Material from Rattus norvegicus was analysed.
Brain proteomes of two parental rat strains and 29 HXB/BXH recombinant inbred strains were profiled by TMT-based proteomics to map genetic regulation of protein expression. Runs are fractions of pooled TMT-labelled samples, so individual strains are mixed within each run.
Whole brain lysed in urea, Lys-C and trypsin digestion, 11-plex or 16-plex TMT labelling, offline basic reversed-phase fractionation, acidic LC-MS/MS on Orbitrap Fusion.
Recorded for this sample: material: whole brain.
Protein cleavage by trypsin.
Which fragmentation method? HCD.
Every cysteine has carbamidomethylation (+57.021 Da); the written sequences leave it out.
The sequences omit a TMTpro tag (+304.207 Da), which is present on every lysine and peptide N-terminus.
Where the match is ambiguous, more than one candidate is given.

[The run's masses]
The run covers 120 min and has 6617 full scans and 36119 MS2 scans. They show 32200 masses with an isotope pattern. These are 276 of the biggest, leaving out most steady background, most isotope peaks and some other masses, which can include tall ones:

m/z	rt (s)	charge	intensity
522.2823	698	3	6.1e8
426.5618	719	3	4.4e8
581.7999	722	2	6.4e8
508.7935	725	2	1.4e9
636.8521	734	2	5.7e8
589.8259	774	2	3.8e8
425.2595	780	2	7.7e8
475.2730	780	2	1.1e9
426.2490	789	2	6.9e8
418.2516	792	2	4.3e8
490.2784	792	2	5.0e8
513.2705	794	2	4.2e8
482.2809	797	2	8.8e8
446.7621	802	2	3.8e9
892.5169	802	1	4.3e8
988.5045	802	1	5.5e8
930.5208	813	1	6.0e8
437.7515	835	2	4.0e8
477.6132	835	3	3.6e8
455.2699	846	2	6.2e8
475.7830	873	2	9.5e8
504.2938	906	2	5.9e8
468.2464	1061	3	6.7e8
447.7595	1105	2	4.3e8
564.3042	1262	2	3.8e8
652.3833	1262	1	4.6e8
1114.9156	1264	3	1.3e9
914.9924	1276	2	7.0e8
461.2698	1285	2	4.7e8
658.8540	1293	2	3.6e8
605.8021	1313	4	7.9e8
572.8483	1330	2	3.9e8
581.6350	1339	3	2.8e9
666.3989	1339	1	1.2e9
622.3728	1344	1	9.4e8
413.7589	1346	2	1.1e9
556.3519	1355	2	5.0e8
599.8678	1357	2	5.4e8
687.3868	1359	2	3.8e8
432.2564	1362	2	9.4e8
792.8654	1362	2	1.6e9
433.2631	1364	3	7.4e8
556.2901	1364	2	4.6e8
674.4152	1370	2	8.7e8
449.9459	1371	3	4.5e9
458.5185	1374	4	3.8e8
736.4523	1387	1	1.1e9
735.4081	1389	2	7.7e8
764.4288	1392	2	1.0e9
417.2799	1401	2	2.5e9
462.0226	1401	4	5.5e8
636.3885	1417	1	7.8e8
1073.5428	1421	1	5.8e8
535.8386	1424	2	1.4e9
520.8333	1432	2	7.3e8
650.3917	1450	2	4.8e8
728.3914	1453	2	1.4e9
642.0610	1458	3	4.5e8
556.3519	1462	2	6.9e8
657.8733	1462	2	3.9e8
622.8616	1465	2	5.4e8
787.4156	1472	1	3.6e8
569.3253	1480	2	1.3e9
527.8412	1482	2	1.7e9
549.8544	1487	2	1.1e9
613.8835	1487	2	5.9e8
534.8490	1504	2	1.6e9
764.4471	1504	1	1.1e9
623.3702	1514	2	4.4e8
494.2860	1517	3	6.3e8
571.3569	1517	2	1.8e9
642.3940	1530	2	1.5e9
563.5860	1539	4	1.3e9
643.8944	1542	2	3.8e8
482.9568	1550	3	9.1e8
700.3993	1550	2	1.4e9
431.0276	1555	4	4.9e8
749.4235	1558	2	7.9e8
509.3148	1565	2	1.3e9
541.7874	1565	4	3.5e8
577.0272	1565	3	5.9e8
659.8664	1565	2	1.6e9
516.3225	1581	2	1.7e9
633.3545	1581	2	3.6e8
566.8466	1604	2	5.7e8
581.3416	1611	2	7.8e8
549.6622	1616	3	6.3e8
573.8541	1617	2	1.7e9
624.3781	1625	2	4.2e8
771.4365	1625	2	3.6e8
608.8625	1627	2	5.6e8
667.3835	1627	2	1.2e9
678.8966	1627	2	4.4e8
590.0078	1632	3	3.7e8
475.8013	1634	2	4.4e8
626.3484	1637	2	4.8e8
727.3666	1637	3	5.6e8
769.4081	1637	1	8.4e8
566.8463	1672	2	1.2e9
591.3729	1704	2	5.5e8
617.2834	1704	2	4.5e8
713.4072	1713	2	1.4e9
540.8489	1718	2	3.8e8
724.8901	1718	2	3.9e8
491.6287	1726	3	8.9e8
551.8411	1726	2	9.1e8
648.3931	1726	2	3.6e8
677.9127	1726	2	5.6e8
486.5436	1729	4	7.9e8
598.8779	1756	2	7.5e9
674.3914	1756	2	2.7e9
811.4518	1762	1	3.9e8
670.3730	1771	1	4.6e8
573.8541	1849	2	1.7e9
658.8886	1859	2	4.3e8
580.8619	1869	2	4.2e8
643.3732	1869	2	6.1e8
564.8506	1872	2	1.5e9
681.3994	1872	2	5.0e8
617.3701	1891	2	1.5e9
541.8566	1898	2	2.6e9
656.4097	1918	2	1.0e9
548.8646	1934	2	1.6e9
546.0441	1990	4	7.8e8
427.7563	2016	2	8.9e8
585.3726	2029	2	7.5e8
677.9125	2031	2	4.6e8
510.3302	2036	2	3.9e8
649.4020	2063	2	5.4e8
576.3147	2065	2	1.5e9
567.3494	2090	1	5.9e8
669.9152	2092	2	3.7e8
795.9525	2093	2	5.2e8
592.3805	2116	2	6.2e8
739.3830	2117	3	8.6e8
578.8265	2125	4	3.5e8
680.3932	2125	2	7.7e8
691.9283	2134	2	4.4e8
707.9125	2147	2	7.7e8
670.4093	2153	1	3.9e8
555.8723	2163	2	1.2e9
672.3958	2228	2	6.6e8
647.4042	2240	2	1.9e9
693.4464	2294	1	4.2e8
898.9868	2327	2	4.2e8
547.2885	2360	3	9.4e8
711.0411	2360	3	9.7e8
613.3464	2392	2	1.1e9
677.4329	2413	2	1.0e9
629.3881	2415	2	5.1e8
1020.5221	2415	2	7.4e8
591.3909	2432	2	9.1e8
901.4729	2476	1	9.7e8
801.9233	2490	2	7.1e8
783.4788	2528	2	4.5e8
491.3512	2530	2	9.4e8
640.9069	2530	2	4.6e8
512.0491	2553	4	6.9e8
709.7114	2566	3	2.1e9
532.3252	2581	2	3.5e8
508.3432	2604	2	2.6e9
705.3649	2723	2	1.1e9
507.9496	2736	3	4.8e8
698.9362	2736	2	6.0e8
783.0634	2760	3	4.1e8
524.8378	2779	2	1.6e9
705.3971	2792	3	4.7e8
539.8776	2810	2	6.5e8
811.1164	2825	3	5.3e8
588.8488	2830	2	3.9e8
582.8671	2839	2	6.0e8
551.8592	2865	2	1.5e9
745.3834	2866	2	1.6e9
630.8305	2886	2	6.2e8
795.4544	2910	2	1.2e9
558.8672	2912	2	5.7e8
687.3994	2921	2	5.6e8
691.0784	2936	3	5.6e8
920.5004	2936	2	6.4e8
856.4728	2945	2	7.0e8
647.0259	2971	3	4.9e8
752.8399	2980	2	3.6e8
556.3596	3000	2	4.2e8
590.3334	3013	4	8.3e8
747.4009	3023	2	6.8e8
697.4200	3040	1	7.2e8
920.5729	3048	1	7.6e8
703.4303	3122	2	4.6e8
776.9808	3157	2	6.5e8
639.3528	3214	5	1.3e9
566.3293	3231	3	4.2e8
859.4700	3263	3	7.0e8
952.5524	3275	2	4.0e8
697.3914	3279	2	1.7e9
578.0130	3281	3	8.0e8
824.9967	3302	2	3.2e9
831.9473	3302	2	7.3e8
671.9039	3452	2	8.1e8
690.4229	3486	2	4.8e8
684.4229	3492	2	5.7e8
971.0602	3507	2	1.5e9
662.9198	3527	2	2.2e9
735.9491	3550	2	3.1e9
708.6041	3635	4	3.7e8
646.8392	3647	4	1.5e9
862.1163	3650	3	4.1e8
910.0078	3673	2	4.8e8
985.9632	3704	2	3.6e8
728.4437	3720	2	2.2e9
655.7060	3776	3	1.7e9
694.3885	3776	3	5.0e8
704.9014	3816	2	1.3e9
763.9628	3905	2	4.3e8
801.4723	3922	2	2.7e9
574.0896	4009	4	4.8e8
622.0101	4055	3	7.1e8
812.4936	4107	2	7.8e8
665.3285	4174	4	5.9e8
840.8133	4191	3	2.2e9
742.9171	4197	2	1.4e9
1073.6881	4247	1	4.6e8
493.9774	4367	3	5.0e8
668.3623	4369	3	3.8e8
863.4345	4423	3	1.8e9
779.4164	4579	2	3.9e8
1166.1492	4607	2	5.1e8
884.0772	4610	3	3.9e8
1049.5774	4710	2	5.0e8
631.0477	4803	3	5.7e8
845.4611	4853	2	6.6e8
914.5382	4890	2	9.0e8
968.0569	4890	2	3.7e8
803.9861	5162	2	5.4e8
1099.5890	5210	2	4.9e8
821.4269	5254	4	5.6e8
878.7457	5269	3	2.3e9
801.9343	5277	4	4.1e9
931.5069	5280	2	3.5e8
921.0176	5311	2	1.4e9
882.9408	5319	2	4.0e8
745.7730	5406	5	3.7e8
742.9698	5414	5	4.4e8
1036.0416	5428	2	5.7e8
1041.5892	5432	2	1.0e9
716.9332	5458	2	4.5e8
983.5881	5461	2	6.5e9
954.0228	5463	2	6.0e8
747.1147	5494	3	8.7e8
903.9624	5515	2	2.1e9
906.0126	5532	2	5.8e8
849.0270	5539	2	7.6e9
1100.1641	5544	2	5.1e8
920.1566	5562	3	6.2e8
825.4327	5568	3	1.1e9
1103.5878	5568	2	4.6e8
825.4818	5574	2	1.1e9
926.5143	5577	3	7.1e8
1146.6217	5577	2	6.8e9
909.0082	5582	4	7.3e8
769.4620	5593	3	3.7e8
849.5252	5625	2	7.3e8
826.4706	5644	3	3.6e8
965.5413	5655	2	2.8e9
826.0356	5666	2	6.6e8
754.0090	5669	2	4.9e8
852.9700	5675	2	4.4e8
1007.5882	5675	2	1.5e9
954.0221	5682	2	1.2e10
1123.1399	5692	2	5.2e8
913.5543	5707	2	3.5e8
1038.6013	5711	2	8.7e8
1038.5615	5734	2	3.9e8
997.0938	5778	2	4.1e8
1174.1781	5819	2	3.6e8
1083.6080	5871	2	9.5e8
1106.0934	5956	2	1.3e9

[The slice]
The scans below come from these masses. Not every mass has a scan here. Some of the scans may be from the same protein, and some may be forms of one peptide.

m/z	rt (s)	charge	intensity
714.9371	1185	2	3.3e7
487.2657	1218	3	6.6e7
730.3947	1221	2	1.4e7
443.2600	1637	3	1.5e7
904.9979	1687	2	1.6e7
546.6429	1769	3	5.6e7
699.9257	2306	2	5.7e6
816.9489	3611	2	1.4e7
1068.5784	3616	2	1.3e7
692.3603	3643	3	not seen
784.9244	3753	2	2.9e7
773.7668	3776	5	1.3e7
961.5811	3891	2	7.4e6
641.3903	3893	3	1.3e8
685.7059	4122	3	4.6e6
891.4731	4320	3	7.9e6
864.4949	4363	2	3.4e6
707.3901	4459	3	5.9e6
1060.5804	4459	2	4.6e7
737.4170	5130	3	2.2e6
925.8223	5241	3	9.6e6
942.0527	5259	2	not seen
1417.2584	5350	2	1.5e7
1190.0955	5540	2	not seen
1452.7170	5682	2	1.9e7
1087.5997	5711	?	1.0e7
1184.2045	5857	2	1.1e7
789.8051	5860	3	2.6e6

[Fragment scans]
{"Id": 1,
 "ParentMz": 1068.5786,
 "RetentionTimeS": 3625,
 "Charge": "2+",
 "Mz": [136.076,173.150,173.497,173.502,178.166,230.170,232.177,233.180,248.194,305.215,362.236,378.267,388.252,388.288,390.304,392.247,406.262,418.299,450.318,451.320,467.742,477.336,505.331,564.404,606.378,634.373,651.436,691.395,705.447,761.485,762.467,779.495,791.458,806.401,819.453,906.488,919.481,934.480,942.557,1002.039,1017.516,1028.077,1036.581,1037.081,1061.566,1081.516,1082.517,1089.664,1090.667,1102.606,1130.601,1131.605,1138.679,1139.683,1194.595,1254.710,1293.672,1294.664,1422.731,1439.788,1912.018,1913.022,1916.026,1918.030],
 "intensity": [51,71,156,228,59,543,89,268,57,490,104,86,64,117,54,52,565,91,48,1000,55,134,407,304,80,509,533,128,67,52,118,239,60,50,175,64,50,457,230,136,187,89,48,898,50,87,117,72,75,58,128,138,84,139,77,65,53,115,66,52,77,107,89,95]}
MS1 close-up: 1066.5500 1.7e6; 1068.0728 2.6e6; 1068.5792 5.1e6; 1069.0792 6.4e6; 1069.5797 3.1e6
Marked peaks: y1 +K = 451.320, y2 +L = 564.404, y3 +S = 651.436, y4 +Q = 779.495, y5 +Y = 942.557, b1 +T = 406.262, b2 +V = 505.331, b3 +E = 634.373, b4 +G = 691.395, b5 +Q = 819.453, b6 +D = 934.480, b7 +M[+15.9949] = 1081.516, b8 +L = 1194.595, y4-H2O = 761.485, y4-NH3 = 762.467, y7-CH4SO = 1138.679, b7-CH4SO = 1017.516, b8-CH4SO = 1130.601, b9-CH4SO = 1293.672, a1 = 378.267, a2 = 477.336, a3 = 606.378, a5 = 791.458, a6 = 906.488, precursor-CH4SO(2+) = 1036.581, Imm-Y = 136.076, intact tag = 305.215, b7 M+1 = 1082.517, b8-CH4SO M+1 = 1131.605
Top candidate: TVEGQDM[+15.9949]LYQSLK
Certainty: 0.99
Source protein: AP-1 complex subunit beta-1 (Ap1b1, P52303)

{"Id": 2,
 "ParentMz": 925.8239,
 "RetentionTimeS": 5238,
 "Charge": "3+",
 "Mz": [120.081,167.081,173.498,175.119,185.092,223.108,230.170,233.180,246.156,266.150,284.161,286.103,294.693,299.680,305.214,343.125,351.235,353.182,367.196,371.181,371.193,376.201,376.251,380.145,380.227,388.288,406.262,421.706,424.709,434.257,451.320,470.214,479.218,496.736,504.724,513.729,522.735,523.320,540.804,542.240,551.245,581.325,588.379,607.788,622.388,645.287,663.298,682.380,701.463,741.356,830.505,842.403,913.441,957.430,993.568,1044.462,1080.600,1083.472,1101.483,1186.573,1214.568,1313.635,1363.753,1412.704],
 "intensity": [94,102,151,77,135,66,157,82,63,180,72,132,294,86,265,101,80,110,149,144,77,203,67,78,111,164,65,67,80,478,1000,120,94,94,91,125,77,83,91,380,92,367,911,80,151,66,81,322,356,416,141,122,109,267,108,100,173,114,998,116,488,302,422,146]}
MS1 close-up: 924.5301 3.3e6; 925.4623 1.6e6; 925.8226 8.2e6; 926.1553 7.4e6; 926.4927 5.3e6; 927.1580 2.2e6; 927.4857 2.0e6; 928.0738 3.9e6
Marked peaks: y1 +K = 451.320, y2 +H = 588.379, y2(2+) = 294.693, y3 +L = 701.463, y3(2+) = 351.235, y4 +E = 830.505, y5 +Y = 993.568, y6 +S = 1080.600, y6(2+) = 540.804, y9 +PSV = 1363.753, y9(2+) = 682.380, b1 +E = 434.257, b2 +F = 581.325, b3 +C = 741.356, b4 +T = 842.403, b5 +D = 957.430, b6 +S = 1044.462, b7 +G = 1101.483, b8 +L = 1214.568, b9 +V = 1313.635, b10 +V = 1412.704, b7-H2O = 1083.472, a1 = 406.262, a8 = 1186.573, PS-H2O internal = 167.081, PS internal = 185.092, VPS-H2O internal = 266.150, VPS internal = 284.161, PSVS internal = 371.193, SYE internal = 380.145, PSVSYE internal = 663.298, Imm-F = 120.081, intact tag = 305.214
Top candidate: EFCTDSGLVVPSVSYELHK
Certainty: 0.99
Source protein: Enhancer of mRNA-decapping protein 3 (Edc3, F1M7Z1)

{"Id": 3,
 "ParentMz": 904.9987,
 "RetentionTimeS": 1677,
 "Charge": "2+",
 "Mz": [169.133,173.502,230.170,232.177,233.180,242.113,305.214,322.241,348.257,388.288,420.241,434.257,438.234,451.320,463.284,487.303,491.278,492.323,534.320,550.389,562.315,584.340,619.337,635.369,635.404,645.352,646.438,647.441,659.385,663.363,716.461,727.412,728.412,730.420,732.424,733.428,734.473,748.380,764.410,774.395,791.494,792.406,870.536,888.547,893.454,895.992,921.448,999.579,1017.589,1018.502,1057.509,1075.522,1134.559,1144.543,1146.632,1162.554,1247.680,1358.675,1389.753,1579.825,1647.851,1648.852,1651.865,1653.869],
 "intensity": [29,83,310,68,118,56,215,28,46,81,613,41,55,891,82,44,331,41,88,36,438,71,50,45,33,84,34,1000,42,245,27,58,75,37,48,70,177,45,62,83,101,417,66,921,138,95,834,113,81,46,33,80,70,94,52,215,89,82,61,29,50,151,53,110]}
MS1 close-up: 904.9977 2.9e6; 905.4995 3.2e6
Marked peaks: y1 +K = 451.320, y2 +V = 550.389, y3 +P = 647.441, y4 +S = 734.473, y5 +G = 791.494, y6 +P = 888.547, y7 +E = 1017.589, y8 +E = 1146.632, y9 +T = 1247.680, y11 +AA = 1389.753, b1 +D = 420.241, b2 +A = 491.278, b3 +A = 562.315, b4 +T = 663.363, b5 +E = 792.406, b6 +E = 921.448, b7 +P = 1018.502, b8 +G = 1075.522, b9 +S = 1162.554, b11 +PV = 1358.675, y4-H2O = 716.461, y6-H2O = 870.536, y7-H2O = 999.579, b4-H2O = 645.352, b5-H2O = 774.395, b8-H2O = 1057.509, b9-H2O = 1144.543, a2 = 463.284, a3 = 534.320, a4 = 635.369, a5 = 764.410, a6 = 893.454, a9 = 1134.559, precursor-H2O(2+) = 895.992, PGS internal = 242.113, PGSPV internal = 438.234, intact tag = 305.214
Top candidate: DAATEEPGSPVK
Certainty: 0.99
Source protein: Beta-adducin (Add2, Q05764)

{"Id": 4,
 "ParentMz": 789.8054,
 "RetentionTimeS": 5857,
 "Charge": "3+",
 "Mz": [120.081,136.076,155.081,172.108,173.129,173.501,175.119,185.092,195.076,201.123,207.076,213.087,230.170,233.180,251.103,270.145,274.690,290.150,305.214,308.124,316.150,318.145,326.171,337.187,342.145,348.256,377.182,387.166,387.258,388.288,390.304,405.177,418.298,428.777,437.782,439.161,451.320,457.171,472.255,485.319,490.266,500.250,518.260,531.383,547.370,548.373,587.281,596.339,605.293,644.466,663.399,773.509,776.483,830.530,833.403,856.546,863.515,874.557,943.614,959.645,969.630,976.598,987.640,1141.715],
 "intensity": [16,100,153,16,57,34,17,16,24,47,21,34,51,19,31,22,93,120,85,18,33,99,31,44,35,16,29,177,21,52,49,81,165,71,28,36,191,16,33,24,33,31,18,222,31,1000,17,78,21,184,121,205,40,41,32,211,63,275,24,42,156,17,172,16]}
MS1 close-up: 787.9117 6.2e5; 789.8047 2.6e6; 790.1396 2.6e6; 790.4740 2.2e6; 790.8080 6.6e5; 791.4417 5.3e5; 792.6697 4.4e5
Marked peaks: y1 +K = 451.320, y2 +P = 548.373, y2(2+) = 274.690, y3 +D = 663.399, y4 +L = 776.483, y5 +S = 863.515, y6 +L = 976.598, b1 +L = 418.298, b2 +L = 531.383, b3 +L = 644.466, b4 +E = 773.509, b5 +T = 874.557, b6 +L = 987.640, b8 +PG = 1141.715, b5-H2O = 856.546, b6-H2O = 969.630, a1 = 390.304, a6 = 959.645, PG internal = 155.081, SL-CO internal = 173.129, DP-CO internal = 185.092, SL internal = 201.123, DP internal = 213.087, YS internal = 251.103, GYS internal = 308.124, SLD internal = 316.150, PGY internal = 318.145, LDP internal = 326.171, PGYS internal = 405.177, PGYSL internal = 518.260, PGYSLS internal = 605.293, Imm-Y = 136.076, intact tag = 305.214
Top candidate: LLLETLPGYSLSLDPK
Certainty: 0.99
Source protein: Trafficking protein particle complex subunit 9 (Trappc9, E9PU02)

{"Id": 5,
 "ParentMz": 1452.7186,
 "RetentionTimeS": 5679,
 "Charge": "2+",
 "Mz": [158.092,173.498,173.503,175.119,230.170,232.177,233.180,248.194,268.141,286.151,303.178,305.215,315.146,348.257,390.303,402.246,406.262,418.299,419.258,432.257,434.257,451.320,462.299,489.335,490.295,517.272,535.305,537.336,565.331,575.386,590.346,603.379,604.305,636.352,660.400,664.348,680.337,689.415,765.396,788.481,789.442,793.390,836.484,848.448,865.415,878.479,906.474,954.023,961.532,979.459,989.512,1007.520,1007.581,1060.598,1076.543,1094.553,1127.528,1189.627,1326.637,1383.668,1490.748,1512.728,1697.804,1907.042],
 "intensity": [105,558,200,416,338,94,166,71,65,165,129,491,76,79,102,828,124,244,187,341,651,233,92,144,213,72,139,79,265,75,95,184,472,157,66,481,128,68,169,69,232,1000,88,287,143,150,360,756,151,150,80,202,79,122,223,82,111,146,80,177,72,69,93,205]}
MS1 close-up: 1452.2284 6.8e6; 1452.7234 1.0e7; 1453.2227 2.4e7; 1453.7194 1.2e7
Marked peaks: y1 +R = 175.119, y2 +Q = 303.178, y3 +V = 402.246, y4 +D = 517.272, y5 +Y = 680.337, y7 +AN = 865.415, y8 +N = 979.459, y11 +SLF = 1326.637, y12 +G = 1383.668, y14 +WQ = 1697.804, b1 +E = 434.257, b2 +T = 535.305, b3 +E = 664.348, b4 +E = 793.390, b5 +I = 906.474, b6 +T = 1007.520, b7 +S = 1094.553, y1-NH3 = 158.092, y2-NH3 = 286.151, b6-H2O = 989.512, b7-H2O = 1076.543, b8-H2O = 1189.627, a1 = 406.262, a3 = 636.352, a4 = 765.396, a5 = 878.479, WQ internal = 315.146, intact tag = 305.215
Top candidate: ETEEITSLWQGSLFNANYDVQR
Certainty: 0.99
Source protein: LRP chaperone MESD (Mesd, Q5U2R7)

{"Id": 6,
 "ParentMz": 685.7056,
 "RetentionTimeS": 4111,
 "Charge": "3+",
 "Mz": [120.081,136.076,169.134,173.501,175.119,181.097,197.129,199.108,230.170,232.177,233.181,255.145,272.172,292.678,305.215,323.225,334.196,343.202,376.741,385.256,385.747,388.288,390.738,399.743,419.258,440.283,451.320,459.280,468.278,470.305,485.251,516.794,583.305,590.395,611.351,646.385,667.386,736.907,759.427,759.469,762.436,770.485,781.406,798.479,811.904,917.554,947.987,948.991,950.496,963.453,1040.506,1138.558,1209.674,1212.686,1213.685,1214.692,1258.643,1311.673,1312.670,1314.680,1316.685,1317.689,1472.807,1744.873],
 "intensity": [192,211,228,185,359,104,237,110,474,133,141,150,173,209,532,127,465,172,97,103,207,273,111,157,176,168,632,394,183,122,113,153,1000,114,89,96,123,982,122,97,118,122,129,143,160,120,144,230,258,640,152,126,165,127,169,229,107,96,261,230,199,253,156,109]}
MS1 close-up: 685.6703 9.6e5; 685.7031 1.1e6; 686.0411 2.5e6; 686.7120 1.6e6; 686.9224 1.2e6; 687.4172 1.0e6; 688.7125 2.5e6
Marked peaks: y1 +K = 451.320, y3 +YR = 770.485, y3(2+) = 385.747, y4 +F = 917.554, y4(2+) = 459.280, y5(2+) +D = 516.794, y9 = 1472.807, y9(2+) = 736.907, b1 +Y = 468.278, b2 +D = 583.305, b4 +PT = 781.406, b7 +IED = 1138.558, y2-NH3 = 590.395, a1 = 440.283, Imm-F = 120.081, Imm-Y = 136.076, intact tag = 305.215
Top candidate: YDPTIEDFYRK
Certainty: 0.99
Source protein: Ras-related protein Rap-2b (Rap2b, P61227)
Apparently also in the isolation window: NINLPEIPR [z=2] - y1 = 175.119, y2 = 272.172, y3 = 385.256, y5 = 611.351, b3 = 646.385, b4 = 759.469

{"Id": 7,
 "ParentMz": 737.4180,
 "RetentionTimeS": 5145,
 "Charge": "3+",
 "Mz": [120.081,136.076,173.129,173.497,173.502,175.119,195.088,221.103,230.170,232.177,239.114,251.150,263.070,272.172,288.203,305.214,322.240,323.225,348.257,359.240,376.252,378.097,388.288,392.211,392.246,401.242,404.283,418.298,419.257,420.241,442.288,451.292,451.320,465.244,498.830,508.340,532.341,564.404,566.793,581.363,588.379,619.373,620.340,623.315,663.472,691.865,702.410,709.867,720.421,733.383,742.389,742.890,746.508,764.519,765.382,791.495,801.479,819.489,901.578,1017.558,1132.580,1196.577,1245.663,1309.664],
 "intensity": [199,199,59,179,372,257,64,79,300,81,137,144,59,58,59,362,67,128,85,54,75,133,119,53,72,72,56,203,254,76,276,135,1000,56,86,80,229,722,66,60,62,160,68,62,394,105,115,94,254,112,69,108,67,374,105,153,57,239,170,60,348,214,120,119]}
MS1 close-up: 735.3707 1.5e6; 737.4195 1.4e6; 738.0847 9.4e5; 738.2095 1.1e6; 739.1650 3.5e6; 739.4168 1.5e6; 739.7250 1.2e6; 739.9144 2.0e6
Marked peaks: y1 +K = 451.320, y2 +L = 564.404, y3 +V = 663.472, y4 +T = 764.519, y5 +H = 901.578, y5(2+) = 451.292, b1 +N = 419.257, b2 +L = 532.341, b3 +S = 619.373, b4 +T = 720.421, b5 +V = 819.489, b8 +M[+15.9949]DD = 1196.577, b9 +I = 1309.664, y4-H2O = 746.508, y5-H2O(2+) = 442.288, y6-H2O(2+) = 498.830, b4-H2O = 702.410, b5-H2O = 801.479, b7-CH4SO = 1017.558, b8-CH4SO = 1132.580, b9-CH4SO = 1245.663, b11-H2O(2+) = 765.382, a5 = 791.495, HT-H2O internal = 221.103, HT internal = 239.114, IH internal = 251.150, M[+15.9949]D internal = 263.070, M[+15.9949]DD internal = 378.097, LSTV internal = 401.242, intact tag = 305.214
Top candidate: NLSTVM[+15.9949]DDIHTVLK
Certainty: 0.99
Source protein: Cell division cycle and apoptosis regulator protein 1 (Ccar1, D4A2P1)

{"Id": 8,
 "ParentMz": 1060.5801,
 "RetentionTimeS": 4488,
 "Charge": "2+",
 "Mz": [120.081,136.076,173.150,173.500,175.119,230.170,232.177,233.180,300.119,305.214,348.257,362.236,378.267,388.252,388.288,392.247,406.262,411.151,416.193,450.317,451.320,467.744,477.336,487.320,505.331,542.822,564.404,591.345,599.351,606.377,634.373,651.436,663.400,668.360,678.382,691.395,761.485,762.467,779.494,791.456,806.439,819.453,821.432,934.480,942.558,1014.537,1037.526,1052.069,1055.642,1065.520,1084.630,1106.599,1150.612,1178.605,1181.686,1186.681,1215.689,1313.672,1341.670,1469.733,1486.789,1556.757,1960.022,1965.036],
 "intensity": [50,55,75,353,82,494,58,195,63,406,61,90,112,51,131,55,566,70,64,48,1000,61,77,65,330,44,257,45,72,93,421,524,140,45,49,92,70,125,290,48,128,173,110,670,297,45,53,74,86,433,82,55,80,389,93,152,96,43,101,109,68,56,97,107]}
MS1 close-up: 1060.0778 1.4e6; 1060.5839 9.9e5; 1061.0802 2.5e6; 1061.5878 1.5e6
Against scan 1, the neutral mass is about 16.00 Da lighter. Shared peaks include that scan's b4, b5, b6, y1, y2, y3, y4 and y5. Moved by the same mass: that scan's b7 to 1065.520, b8 to 1178.605.
Marked peaks: y1 +K = 451.320, y2 +L = 564.404, y3 +S = 651.436, y4 +Q = 779.494, y5 +Y = 942.558, y6 +L = 1055.642, y7 +M = 1186.681, y10 +GQD = 1486.789, b1 +T = 406.262, b2 +V = 505.331, b3 +E = 634.373, b4 +G = 691.395, b5 +Q = 819.453, b6 +D = 934.480, b7 +M = 1065.520, b8 +L = 1178.605, b9 +Y = 1341.670, b10 +Q = 1469.733, b11 +S = 1556.757, y4-H2O = 761.485, y4-NH3 = 762.467, b2-H2O = 487.320, a1 = 378.267, a2 = 477.336, a3 = 606.377, a4 = 663.400, a5 = 791.456, a7 = 1037.526, a8 = 1150.612, a9 = 1313.672, precursor-NH3(2+) = 1052.069, Imm-Y = 136.076, intact tag = 305.214
Top candidate: TVEGQDMLYQSLK
Certainty: 0.99
Source protein: AP-1 complex subunit beta-1 (Ap1b1, P52303)

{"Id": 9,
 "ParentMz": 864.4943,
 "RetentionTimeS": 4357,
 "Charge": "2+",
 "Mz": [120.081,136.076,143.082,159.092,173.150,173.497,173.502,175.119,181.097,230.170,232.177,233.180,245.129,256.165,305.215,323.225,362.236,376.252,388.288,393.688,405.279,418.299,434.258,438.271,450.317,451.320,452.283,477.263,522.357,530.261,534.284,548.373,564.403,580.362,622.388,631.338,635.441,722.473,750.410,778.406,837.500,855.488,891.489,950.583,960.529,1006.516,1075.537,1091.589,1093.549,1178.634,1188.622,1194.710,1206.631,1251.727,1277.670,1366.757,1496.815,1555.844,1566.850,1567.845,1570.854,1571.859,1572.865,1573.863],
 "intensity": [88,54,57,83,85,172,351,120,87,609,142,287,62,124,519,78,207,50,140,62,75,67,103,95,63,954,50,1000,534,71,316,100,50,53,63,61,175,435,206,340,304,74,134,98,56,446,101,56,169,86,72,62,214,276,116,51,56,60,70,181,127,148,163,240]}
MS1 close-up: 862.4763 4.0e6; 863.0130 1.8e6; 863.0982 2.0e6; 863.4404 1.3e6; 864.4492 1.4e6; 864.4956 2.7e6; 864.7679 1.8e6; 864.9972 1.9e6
Marked peaks: y1 +K = 451.320, y2 +A = 522.357, y3 +L = 635.441, y4 +S = 722.473, y5 +D = 837.500, y6 +I = 950.583, y8 +PF = 1194.710, y9 +G = 1251.727, y10 +D = 1366.757, b1 +G = 362.236, b2 +D = 477.263, b3 +G = 534.284, b4 +P = 631.338, b5 +F = 778.406, b6 +I = 891.489, b7 +D = 1006.516, b8 +S = 1093.549, b9 +L = 1206.631, b10 +A = 1277.670, b8-H2O = 1075.537, b9-H2O = 1188.622, a5 = 750.410, a9 = 1178.634, precursor-H2O(2+) = 855.488, PF internal = 245.129, Imm-F = 120.081, intact tag = 305.215
Top candidate: GDGPFIDSLAK
Certainty: 0.99
Source protein: Arpin (Arpin, A0A8I5ZPJ3)

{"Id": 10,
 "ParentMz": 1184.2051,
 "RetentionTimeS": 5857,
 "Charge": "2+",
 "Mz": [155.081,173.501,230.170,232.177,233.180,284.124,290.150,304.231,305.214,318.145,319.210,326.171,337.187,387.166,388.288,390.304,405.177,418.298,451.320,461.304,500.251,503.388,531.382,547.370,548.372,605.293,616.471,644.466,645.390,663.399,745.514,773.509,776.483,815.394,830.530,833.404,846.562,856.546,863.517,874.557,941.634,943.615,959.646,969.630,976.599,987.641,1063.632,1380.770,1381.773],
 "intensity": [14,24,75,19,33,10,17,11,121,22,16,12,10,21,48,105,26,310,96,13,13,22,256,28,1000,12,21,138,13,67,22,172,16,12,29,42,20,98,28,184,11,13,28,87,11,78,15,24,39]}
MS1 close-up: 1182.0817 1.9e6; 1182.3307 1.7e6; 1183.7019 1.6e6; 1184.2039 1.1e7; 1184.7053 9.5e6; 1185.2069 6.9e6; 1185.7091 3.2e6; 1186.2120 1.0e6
Same neutral mass as scan 4, in a different charge state and at about the same time. The peaks in common include scan 4's b5, b6, y1, y2, y3, y4, y5 and y6.
Marked peaks: y1 +K = 451.320, y2 +P = 548.372, y3 +D = 663.399, y4 +L = 776.483, y5 +S = 863.517, y6 +L = 976.599, y7 +S = 1063.632, y10 +PGY = 1380.770, b1 +L = 418.298, b2 +L = 531.382, b3 +L = 644.466, b4 +E = 773.509, b5 +T = 874.557, b6 +L = 987.641, y3-H2O = 645.390, b5-H2O = 856.546, b6-H2O = 969.630, a1 = 390.304, a2 = 503.388, a3 = 616.471, a4 = 745.514, a5 = 846.562, a6 = 959.646, PG internal = 155.081, PGY internal = 318.145, LDP internal = 326.171, PGYS internal = 405.177, PGYSLS internal = 605.293, intact tag = 305.214, y10 M+1 = 1381.773
Top candidate: LLLETLPGYSLSLDPK
Certainty: 0.99
Source protein: Trafficking protein particle complex subunit 9 (Trappc9, E9PU02)

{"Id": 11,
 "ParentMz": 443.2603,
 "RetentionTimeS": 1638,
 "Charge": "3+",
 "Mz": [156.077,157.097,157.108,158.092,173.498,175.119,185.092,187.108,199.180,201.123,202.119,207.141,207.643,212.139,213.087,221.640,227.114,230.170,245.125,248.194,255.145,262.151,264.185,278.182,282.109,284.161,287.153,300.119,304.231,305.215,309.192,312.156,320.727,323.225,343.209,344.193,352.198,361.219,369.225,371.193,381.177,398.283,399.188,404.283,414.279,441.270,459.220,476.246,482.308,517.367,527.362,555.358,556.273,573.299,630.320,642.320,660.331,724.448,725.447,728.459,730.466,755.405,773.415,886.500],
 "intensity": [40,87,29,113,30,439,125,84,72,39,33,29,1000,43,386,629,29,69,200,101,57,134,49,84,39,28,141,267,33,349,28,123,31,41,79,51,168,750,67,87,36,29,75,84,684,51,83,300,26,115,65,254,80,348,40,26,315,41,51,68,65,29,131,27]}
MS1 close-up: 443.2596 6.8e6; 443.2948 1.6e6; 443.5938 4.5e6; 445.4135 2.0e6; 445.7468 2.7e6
Marked peaks: y1 +R = 175.119, y2 +S = 262.151, y3 +V = 361.219, y4 +D = 476.246, y5 +P = 573.299, y5(2+) = 287.153, y6 +S = 660.331, y7 +L = 773.415, y8 +L = 886.500, b1(2+) +H = 221.640, b2 +L = 555.358, b2(2+) = 278.182, y1-H2O = 157.108, y1-NH3 = 158.092, y2-NH3 = 245.125, y3-H2O = 343.209, y3-NH3 = 344.193, y4-NH3 = 459.220, y5-NH3 = 556.273, y6-H2O = 642.320, y7-H2O = 755.405, a1 = 414.279, a2 = 527.362, SP-CO internal = 157.097, SP internal = 185.092, VS internal = 187.108, LS internal = 201.123, PD internal = 213.087, SPD-H2O internal = 282.109, SPD internal = 300.119, PDV internal = 312.156, SPDV internal = 399.188, intact tag = 305.215
Top candidate: HLLSPDVSR
Certainty: 0.99
Source protein: Voltage-dependent R-type calcium channel subunit alpha-1E (Cacna1e, Q07652)

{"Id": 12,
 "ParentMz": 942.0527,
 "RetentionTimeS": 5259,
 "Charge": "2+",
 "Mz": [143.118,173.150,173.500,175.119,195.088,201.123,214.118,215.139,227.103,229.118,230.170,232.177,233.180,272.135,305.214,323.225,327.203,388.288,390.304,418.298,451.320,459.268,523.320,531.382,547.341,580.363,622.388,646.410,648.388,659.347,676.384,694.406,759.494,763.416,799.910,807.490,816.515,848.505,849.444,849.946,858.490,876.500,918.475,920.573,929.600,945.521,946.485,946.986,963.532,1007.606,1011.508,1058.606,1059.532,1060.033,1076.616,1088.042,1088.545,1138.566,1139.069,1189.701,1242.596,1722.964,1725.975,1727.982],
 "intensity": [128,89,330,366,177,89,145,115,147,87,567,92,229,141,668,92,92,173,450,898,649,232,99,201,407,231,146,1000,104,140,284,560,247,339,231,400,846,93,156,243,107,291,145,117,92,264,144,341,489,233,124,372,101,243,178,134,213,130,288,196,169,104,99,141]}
Marked peaks: y1 +K = 451.320, y2 +E = 580.363, y3 +N = 694.406, y4 +I = 807.490, y5 +I = 920.573, y6 +S = 1007.606, b1 +L = 418.298, b2 +E = 547.341, b3 +E = 676.384, b4 +S = 763.416, b5 +L = 876.500, b6 +S = 963.532, b7 +I = 1076.616, b8 +I = 1189.701, b5-H2O = 858.490, b6-H2O = 945.521, b7-H2O = 1058.606, a1 = 390.304, a3 = 648.388, a5 = 848.505, SL internal = 201.123, intact tag = 305.214
Top candidate: LEESLSIINEK
Certainty: 0.99
Source protein: Protein phosphatase 1 regulatory subunit 21 (Ppp1r21, F1LYZ8)

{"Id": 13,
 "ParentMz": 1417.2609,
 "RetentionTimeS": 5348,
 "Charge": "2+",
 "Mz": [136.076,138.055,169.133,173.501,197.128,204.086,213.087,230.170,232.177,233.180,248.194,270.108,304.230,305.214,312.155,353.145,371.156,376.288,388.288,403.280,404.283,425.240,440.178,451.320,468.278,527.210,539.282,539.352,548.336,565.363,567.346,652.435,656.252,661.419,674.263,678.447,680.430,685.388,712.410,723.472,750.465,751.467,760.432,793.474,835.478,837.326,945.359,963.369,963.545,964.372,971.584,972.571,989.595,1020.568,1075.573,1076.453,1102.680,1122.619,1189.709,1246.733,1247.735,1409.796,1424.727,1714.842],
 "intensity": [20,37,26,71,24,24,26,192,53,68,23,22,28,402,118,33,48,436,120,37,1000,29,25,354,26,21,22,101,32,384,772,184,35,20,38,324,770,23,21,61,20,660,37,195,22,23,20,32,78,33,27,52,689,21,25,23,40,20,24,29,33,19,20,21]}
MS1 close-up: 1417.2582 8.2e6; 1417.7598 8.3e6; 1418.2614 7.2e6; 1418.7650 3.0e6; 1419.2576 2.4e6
Marked peaks: y1 +K = 451.320, y2 +N = 565.363, y3 +I = 678.447, y4 +D = 793.474, y6 +PV = 989.595, y7 +I = 1102.680, y8 +S = 1189.709, y9 +G = 1246.733, y10 +Y = 1409.796, b1 +V = 404.283, b2 +Y = 567.346, b3 +L = 680.430, b4 +A = 751.467, b6 +PD = 963.545, b7 +G = 1020.568, b11 = 1424.727, y2-NH3 = 548.336, y3-NH3 = 661.419, y6-H2O = 971.584, y6-NH3 = 972.571, a1 = 376.288, a2 = 539.352, a3 = 652.435, a4 = 723.472, PV-CO internal = 169.133, PV internal = 197.128, PD internal = 213.087, PDG internal = 270.108, PVD internal = 312.155, PDGT internal = 371.156, IPVD internal = 425.240, PVDIN internal = 539.282, Imm-Y = 136.076, intact tag = 305.214, y9 M+1 = 1247.735
Top candidate: VYLAPDGTSSEYGSIPVDINK
Certainty: 0.99
Source protein: Plexin-B2 (Plxnb2, A6K7K6)

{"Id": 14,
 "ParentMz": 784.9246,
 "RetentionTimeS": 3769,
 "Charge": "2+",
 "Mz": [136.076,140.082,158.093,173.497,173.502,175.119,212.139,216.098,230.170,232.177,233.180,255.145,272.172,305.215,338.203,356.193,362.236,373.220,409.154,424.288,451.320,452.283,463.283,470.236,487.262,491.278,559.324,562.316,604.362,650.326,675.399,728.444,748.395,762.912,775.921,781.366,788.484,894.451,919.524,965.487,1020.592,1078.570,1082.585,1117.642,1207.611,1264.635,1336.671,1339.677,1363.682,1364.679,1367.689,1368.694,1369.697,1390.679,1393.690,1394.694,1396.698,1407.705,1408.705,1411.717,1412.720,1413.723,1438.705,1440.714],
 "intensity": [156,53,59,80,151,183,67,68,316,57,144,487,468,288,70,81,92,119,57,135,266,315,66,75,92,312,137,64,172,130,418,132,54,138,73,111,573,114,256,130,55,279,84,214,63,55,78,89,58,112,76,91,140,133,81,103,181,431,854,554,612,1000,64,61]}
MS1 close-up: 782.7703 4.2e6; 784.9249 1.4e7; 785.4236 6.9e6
Marked peaks: y1 +R = 175.119, y6 = 781.366, y7 +L = 894.451, y8 +A = 965.487, y9 +L = 1078.570, b2 +EG = 491.278, b3 +L = 604.362, b4 +A = 675.399, b5 +L = 788.484, y1-NH3 = 158.093, a2 = 463.283, precursor-H2O(2+) = 775.921, intact tag = 305.215
Top candidate: EGLALM[+15.9949]M[+15.9949]QLAR
Certainty: 0.25
Other contenders: GELALM[+15.9949]M[+15.9949]QLAR - 0.20
The order of two neighbouring residues is in doubt.
Source protein: Ring finger and FYVE-like domain containing E3 ubiquitin protein ligase (Rad51d, A0A8L2Q4J8), if the peptide is right

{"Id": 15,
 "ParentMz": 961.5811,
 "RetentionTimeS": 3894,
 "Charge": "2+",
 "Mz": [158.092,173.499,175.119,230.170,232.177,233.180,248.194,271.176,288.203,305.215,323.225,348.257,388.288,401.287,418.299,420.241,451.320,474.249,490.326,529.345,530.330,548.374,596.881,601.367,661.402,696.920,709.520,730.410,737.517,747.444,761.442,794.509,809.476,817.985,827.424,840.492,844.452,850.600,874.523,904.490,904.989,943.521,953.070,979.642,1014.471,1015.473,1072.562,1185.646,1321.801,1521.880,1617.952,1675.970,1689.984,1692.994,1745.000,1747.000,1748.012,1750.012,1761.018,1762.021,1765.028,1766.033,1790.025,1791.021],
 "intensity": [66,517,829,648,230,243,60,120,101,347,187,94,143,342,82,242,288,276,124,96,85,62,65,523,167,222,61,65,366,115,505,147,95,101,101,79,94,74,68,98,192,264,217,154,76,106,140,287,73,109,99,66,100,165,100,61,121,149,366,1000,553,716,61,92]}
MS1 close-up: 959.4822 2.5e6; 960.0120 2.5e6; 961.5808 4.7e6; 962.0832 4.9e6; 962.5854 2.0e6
Marked peaks: y1 +R = 175.119, y2 +L = 288.203, y3 +L = 401.287, y4 +E = 530.330, y5 +A = 601.367, y6 +E = 730.410, y7 +N = 844.452, y8 +V = 943.521, y9 +E = 1072.562, y10 +L = 1185.646, b1 +K = 737.517, b2 +L = 850.600, b3 +E = 979.642, b5(2+) +VN = 596.881, b6 +E = 1321.801, b6(2+) = 661.402, b7(2+) +A = 696.920, b8 +E = 1521.880, b8(2+) = 761.442, b9(2+) +L = 817.985, b10(2+) +L = 874.523, y1-NH3 = 158.092, y2-NH3 = 271.176, y7-NH3 = 827.424, b9-NH3(2+) = 809.476, a1 = 709.520, precursor-NH3(2+) = 953.070, intact tag = 305.215
Top candidate: KLEVNEAELLR
Certainty: 0.99
Source protein: Caveolae-associated protein 1 (Cavin1, P85125)

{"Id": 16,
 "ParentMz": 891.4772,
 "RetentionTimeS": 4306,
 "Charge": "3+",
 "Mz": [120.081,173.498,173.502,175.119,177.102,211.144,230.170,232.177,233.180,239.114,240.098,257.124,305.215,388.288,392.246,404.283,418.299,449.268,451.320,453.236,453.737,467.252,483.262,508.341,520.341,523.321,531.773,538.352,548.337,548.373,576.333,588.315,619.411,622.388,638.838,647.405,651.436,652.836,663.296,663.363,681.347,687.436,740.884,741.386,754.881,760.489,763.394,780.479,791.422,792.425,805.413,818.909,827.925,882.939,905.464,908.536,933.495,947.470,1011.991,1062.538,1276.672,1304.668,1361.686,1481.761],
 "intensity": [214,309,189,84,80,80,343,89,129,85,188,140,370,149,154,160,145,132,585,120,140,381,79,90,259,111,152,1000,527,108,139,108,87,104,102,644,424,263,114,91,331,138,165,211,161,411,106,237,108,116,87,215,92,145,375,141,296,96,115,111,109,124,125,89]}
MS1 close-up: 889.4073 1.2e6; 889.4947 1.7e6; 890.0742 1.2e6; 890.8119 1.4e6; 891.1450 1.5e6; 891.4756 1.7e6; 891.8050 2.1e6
Marked peaks: y1 +K = 451.320, y2 +S = 538.352, y3 +I = 651.436, y4 +E = 780.479, y5 +Q = 908.536, b5 = 933.495, b5(2+) = 467.252, b6 +E = 1062.538, b6(2+) = 531.773, b7(2+) +L = 588.315, b8 +E = 1304.668, b8(2+) = 652.836, b9 +G = 1361.686, b9(2+) = 681.347, b10(2+) +F = 754.881, b11(2+) +Q = 818.909, b12(2+) +Q = 882.939, y2-H2O = 520.341, y10-NH3(2+) = 740.884, a8 = 1276.672, QQ internal = 257.124, Imm-F = 120.081, intact tag = 305.215, y10-NH3(2+) M+1 = 741.386
Top candidate: RDEIDELEGFQQQEISK
Certainty: 0.90
Source protein: Golgin subfamily A member 1 (Golga1, A6JEW1)

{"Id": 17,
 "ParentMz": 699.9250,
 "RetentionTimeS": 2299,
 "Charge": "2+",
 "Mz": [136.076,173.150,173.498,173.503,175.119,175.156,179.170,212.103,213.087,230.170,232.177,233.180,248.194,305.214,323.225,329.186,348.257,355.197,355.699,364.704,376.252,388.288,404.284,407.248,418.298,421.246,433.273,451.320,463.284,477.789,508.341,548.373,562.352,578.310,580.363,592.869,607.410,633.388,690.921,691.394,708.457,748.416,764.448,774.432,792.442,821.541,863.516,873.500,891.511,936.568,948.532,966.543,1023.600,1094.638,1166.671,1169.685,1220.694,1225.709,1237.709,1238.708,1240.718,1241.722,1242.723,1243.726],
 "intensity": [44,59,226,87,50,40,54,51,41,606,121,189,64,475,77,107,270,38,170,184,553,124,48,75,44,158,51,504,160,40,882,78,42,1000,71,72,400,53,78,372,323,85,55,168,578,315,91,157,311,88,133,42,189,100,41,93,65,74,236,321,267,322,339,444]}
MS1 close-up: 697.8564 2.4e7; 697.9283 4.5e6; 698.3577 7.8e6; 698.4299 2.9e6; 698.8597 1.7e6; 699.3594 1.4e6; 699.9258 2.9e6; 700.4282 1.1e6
Marked peaks: y1 +K = 451.320, y2 +G = 508.341, y3 +V = 607.410, y4 +T = 708.457, y5 +L = 821.541, y6 +D = 936.568, y7 +S = 1023.600, b1 +A = 376.252, b2 +S = 463.284, b3 +D = 578.310, b4 +L = 691.394, b5 +T = 792.442, b6 +V = 891.511, b7 +G = 948.532, b5-H2O = 774.432, b6-H2O = 873.500, a1 = 348.257, a5 = 764.448, a6 = 863.516, precursor-H2O(2+) = 690.921, intact tag = 305.214
Top candidate: ASDLTVGK
Certainty: 0.99
Source protein: Voltage-dependent R-type calcium channel subunit alpha-1E (Cacna1e, Q07652)

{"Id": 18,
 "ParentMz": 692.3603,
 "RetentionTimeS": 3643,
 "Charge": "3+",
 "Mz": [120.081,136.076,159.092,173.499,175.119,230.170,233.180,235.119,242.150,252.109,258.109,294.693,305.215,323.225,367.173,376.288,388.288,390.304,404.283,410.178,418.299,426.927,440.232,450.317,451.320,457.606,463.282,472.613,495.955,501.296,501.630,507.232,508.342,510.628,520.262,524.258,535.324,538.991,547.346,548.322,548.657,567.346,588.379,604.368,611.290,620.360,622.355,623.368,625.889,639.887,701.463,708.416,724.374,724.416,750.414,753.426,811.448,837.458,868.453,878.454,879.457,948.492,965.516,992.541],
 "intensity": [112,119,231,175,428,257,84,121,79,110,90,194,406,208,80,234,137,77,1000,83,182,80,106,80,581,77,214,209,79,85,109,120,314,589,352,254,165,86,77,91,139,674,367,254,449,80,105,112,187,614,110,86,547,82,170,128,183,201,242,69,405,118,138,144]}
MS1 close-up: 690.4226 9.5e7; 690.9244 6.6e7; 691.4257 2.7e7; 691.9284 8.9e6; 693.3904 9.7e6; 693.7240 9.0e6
Marked peaks: y1 +R = 175.119, y4 +PHD = 524.258, y5 +S = 611.290, y6 +I = 724.374, y7 +I = 837.458, y8 +Q = 965.516, b1 +V = 404.283, b2 +Y = 567.346, b3 +W = 753.426, b4 +D = 868.453, y3-NH3 = 410.178, y4-NH3 = 507.232, y8-NH3 = 948.492, a1 = 376.288, Imm-Y = 136.076, Imm-W = 159.092, intact tag = 305.215
Top candidate: VYWDNGAQIISPHDR
Certainty: 0.99
Source protein: Phosphoglucomutase 2 (Pgm2, F7FLB2)

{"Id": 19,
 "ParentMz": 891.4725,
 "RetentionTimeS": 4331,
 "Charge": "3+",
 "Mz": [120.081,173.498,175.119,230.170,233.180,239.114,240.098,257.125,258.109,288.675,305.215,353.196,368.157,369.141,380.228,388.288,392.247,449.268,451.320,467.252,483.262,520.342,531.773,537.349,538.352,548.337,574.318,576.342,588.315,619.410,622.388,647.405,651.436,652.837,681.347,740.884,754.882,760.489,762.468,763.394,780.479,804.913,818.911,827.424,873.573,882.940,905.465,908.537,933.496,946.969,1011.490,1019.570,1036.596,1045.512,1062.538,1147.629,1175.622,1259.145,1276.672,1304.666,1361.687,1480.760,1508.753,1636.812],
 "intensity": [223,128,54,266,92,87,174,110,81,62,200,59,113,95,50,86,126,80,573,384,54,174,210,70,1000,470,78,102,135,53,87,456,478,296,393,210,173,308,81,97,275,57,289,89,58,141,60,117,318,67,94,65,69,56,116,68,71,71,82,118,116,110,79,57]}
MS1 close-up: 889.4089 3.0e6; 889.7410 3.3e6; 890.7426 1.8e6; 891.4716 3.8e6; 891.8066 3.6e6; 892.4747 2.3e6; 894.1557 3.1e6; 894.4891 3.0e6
Same precursor as scan 16 and at about the same time. Recurring here: scan 16's b10(2+), b11(2+), b12(2+), y1, y2, y3, y4 and y5.
Marked peaks: y1 +K = 451.320, y2 +S = 538.352, y3 +I = 651.436, y4 +E = 780.479, y5 +Q = 908.537, y6 +Q = 1036.596, b2 +RD = 576.342, b2(2+) = 288.675, b3(2+) +E = 353.196, b5 +ID = 933.496, b5(2+) = 467.252, b6 +E = 1062.538, b6(2+) = 531.773, b7 +L = 1175.622, b7(2+) = 588.315, b8 +E = 1304.666, b8(2+) = 652.837, b9 +G = 1361.687, b9(2+) = 681.347, b10 +F = 1508.753, b10(2+) = 754.882, b11 +Q = 1636.812, b11(2+) = 818.911, b12(2+) +Q = 882.940, b13(2+) +Q = 946.969, b14(2+) +E = 1011.490, y2-H2O = 520.342, y4-H2O = 762.468, y6-NH3 = 1019.570, y7-NH3 = 1147.629, y7-NH3(2+) = 574.318, y10-NH3 = 1480.760, y10-NH3(2+) = 740.884, b6-NH3 = 1045.512, a8 = 1276.672, QE-H2O internal = 240.098, QQ internal = 257.125, QE internal = 258.109, Imm-F = 120.081, intact tag = 305.215
Top candidate: RDEIDELEGFQQQEISK
Certainty: 0.99
Source protein: Golgin subfamily A member 1 (Golga1, A6JEW1)

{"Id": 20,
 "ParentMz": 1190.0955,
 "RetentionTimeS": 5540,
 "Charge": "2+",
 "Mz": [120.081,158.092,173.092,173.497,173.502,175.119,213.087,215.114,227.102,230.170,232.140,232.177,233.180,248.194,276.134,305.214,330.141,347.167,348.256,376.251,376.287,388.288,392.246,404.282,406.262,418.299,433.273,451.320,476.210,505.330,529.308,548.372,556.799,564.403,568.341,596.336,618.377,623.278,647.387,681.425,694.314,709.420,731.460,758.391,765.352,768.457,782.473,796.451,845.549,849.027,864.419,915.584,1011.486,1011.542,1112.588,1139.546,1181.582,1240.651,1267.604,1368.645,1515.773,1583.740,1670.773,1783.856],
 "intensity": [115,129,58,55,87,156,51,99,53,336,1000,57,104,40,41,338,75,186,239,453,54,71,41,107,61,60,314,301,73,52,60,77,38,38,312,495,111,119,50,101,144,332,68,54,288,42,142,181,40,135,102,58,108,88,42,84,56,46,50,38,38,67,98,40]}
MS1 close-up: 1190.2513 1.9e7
Marked peaks: y1 +R = 175.119, y2 +G = 232.140, y3 +D = 347.167, y4 +E = 476.210, y5 +F = 623.278, y6 +A = 694.314, y7 +A = 765.352, y8 +V = 864.419, y9 +F = 1011.486, y10 +Q = 1139.546, y11 +Q = 1267.604, y12 +T = 1368.645, y14 +TN = 1583.740, y15 +S = 1670.773, y16 +L = 1783.856, b1 +A = 376.251, b2 +G = 433.273, b3 +Y = 596.336, b4 +L = 709.420, b5 +S = 796.451, b7 +TN = 1011.542, b8 +T = 1112.588, b9 +Q = 1240.651, b11 +QF = 1515.773, y1-NH3 = 158.092, y2-NH3 = 215.114, y3-NH3 = 330.141, a1 = 348.256, a3 = 568.341, a4 = 681.425, a5 = 768.457, precursor-NH3(2+) = 1181.582, QF internal = 276.134, Imm-F = 120.081, intact tag = 305.214
Top candidate: AGYLSTNTQQFVAAFEDGR
Certainty: 0.99
Source protein: Plexin-B2 (Plxnb2, A6K7K6)

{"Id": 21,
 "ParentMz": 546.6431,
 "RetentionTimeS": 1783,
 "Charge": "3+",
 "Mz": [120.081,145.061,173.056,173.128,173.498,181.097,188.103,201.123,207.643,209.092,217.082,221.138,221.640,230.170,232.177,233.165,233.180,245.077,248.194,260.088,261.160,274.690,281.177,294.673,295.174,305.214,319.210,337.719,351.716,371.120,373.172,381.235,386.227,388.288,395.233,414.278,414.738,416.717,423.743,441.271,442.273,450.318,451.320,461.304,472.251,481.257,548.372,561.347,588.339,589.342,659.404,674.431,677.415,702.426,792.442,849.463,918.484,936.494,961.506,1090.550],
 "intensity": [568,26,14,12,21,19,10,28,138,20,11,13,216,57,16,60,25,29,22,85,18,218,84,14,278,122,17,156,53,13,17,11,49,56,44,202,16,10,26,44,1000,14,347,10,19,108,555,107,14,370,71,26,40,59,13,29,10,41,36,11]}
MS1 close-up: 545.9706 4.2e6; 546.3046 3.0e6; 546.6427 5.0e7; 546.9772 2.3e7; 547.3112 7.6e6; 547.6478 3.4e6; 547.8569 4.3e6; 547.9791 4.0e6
Marked peaks: y1 +K = 451.320, y2 +P = 548.372, y2(2+) = 274.690, y3 +E = 677.415, y4 +D = 792.442, y5 +G = 849.463, y6 +S = 936.494, b1 +H = 442.273, b1(2+) = 221.640, b2 +F = 589.342, b2(2+) = 295.174, b3 +I = 702.426, b3(2+) = 351.716, b4(2+) +S = 395.233, b5(2+) +G = 423.743, b6 +D = 961.506, b6(2+) = 481.257, b7 +E = 1090.550, y3-H2O = 659.404, y6-H2O = 918.484, b4-H2O(2+) = 386.227, b5-H2O(2+) = 414.738, b6-H2O(2+) = 472.251, a1 = 414.278, a2 = 561.347, a3 = 674.431, SG internal = 145.061, GD internal = 173.056, IS-CO internal = 173.128, IS internal = 201.123, DE-CO internal = 217.082, FI-CO internal = 233.165, DE internal = 245.077, SGD internal = 260.088, FI internal = 261.160, ISGD internal = 373.172, Imm-F = 120.081, intact tag = 305.214
Top candidate: HFISGDEPK
Certainty: 0.99
Source protein: 2',3'-cyclic-nucleotide 3'-phosphodiesterase (Cnp, P13233)

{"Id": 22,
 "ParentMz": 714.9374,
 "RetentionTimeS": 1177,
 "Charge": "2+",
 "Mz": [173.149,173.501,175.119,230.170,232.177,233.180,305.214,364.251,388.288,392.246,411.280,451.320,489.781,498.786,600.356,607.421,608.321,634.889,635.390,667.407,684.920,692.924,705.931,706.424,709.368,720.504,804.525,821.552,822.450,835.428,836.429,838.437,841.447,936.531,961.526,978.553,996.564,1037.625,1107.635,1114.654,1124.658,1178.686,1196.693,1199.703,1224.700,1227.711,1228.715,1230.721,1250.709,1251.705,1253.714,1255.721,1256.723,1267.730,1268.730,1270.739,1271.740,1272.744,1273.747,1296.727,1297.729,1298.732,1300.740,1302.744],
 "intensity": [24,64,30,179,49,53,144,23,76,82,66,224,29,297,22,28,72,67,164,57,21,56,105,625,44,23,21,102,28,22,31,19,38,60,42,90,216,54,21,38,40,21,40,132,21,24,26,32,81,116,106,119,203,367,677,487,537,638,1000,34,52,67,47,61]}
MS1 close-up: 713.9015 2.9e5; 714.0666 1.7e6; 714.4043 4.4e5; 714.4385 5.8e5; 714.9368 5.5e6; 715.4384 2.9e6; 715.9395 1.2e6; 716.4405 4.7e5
Marked peaks: y1 +K = 451.320, y2 +R = 607.421, y3 +L = 720.504, y4 +T = 821.552, y4(2+) = 411.280, y6 +SE = 1037.625, b1 +S = 392.246, b3 +SE = 608.321, b4 +T = 709.368, b5 +L = 822.450, b6 +R = 978.553, b6(2+) = 489.781, y4-NH3 = 804.525, b6-NH3 = 961.526, a1 = 364.251, precursor-H2O(2+) = 705.931, precursor-NH3(2+) = 706.424, intact tag = 305.214
Top candidate: SSETLRK
Certainty: 0.60
Source protein: 2',3'-cyclic-nucleotide 3'-phosphodiesterase (Cnp, P13233), if the peptide is right

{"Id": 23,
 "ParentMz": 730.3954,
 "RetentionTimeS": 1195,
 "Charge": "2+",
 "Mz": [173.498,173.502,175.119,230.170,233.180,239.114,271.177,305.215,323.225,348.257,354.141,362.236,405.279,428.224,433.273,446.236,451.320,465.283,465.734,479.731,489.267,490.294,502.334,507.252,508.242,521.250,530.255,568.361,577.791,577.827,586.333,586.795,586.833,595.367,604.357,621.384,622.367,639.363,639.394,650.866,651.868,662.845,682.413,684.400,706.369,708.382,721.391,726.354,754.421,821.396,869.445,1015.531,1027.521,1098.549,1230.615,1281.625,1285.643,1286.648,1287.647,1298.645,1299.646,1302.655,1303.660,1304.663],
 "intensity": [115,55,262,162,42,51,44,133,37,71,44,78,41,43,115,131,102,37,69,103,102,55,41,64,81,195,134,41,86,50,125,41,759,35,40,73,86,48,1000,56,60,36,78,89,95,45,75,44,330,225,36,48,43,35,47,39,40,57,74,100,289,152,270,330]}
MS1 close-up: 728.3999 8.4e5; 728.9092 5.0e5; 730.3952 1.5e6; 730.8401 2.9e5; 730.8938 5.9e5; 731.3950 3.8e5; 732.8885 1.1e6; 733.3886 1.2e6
Marked peaks: y1 +R = 175.119, y4 +TLI = 502.334, y5 +H = 639.394, y6 +D = 754.421, y7 +D = 869.445, y9 +GT = 1027.521, y10 +A = 1098.549, b1 +G = 362.236, b2 +A = 433.273, b3 +G = 490.294, b5 +TD = 706.369, b6 +D = 821.396, b7(2+) +H = 479.731, b8(2+) +T = 530.255, b9(2+) +L = 586.795, y2-NH3 = 271.177, y5-H2O = 621.384, y5-NH3 = 622.367, b8-H2O(2+) = 521.250, b9-H2O(2+) = 577.791, a2 = 405.279, precursor-H2O(2+) = 721.391, HT internal = 239.114, DHT internal = 354.141, HTLI internal = 465.283, intact tag = 305.215
Top candidate: GAGTDDHTLIR
Certainty: 0.99
Source protein: Annexin A5 (Anxa5, P14668)

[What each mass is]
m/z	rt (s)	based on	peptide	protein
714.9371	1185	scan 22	SSETLRK (uncertain)	Cnp, if the peptide is right
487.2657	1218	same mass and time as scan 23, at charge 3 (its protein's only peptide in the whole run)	GAGTDDHTLIR	Anxa5 (rests on one peptide)
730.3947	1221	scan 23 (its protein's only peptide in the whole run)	GAGTDDHTLIR	Anxa5 (rests on one peptide)
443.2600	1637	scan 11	HLLSPDVSR	Cacna1e
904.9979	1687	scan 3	DAATEEPGSPVK	Add2
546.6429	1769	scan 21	HFISGDEPK	Cnp
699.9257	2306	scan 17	ASDLTVGK	Cacna1e
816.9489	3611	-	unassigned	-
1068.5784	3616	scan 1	TVEGQDM[+15.9949]LYQSLK	Ap1b1
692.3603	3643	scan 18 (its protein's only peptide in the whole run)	VYWDNGAQIISPHDR	Pgm2 (rests on one peptide)
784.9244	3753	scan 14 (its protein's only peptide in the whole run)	EGLALM[+15.9949]M[+15.9949]QLAR (only a guess)	Rad51d, if the peptide is right (rests on one peptide)
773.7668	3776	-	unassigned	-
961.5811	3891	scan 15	KLEVNEAELLR	Cavin1
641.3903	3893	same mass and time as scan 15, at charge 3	KLEVNEAELLR	Cavin1
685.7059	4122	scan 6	YDPTIEDFYRK	Rap2b
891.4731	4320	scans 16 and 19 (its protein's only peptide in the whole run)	RDEIDELEGFQQQEISK	Golga1 (rests on one peptide)
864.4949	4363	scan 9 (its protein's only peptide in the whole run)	GDGPFIDSLAK	Arpin (rests on one peptide)
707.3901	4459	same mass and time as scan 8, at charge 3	TVEGQDMLYQSLK	Ap1b1
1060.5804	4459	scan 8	TVEGQDMLYQSLK	Ap1b1
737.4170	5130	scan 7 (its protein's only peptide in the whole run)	NLSTVM[+15.9949]DDIHTVLK	Ccar1 (rests on one peptide)
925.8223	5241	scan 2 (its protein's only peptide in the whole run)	EFCTDSGLVVPSVSYELHK	Edc3 (rests on one peptide)
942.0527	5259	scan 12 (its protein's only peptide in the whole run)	LEESLSIINEK	Ppp1r21 (rests on one peptide)
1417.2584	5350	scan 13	VYLAPDGTSSEYGSIPVDINK	Plxnb2
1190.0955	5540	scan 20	AGYLSTNTQQFVAAFEDGR	Plxnb2
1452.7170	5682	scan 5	ETEEITSLWQGSLFNANYDVQR	Mesd
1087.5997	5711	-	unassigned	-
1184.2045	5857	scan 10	LLLETLPGYSLSLDPK	Trappc9
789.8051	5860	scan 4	LLLETLPGYSLSLDPK	Trappc9

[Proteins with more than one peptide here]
- Scans 11 and 17: 2 peptides of Voltage-dependent R-type calcium channel subunit alpha-1E (Cacna1e, Q07652). These scans cover residues 1812-1819 and 2000-2008 of its 2222 residues.
- Scans 13 and 20: 2 peptides of Plexin-B2 (Plxnb2, A6K7K6). These scans cover residues 208-226 and 420-440 of its 1841 residues.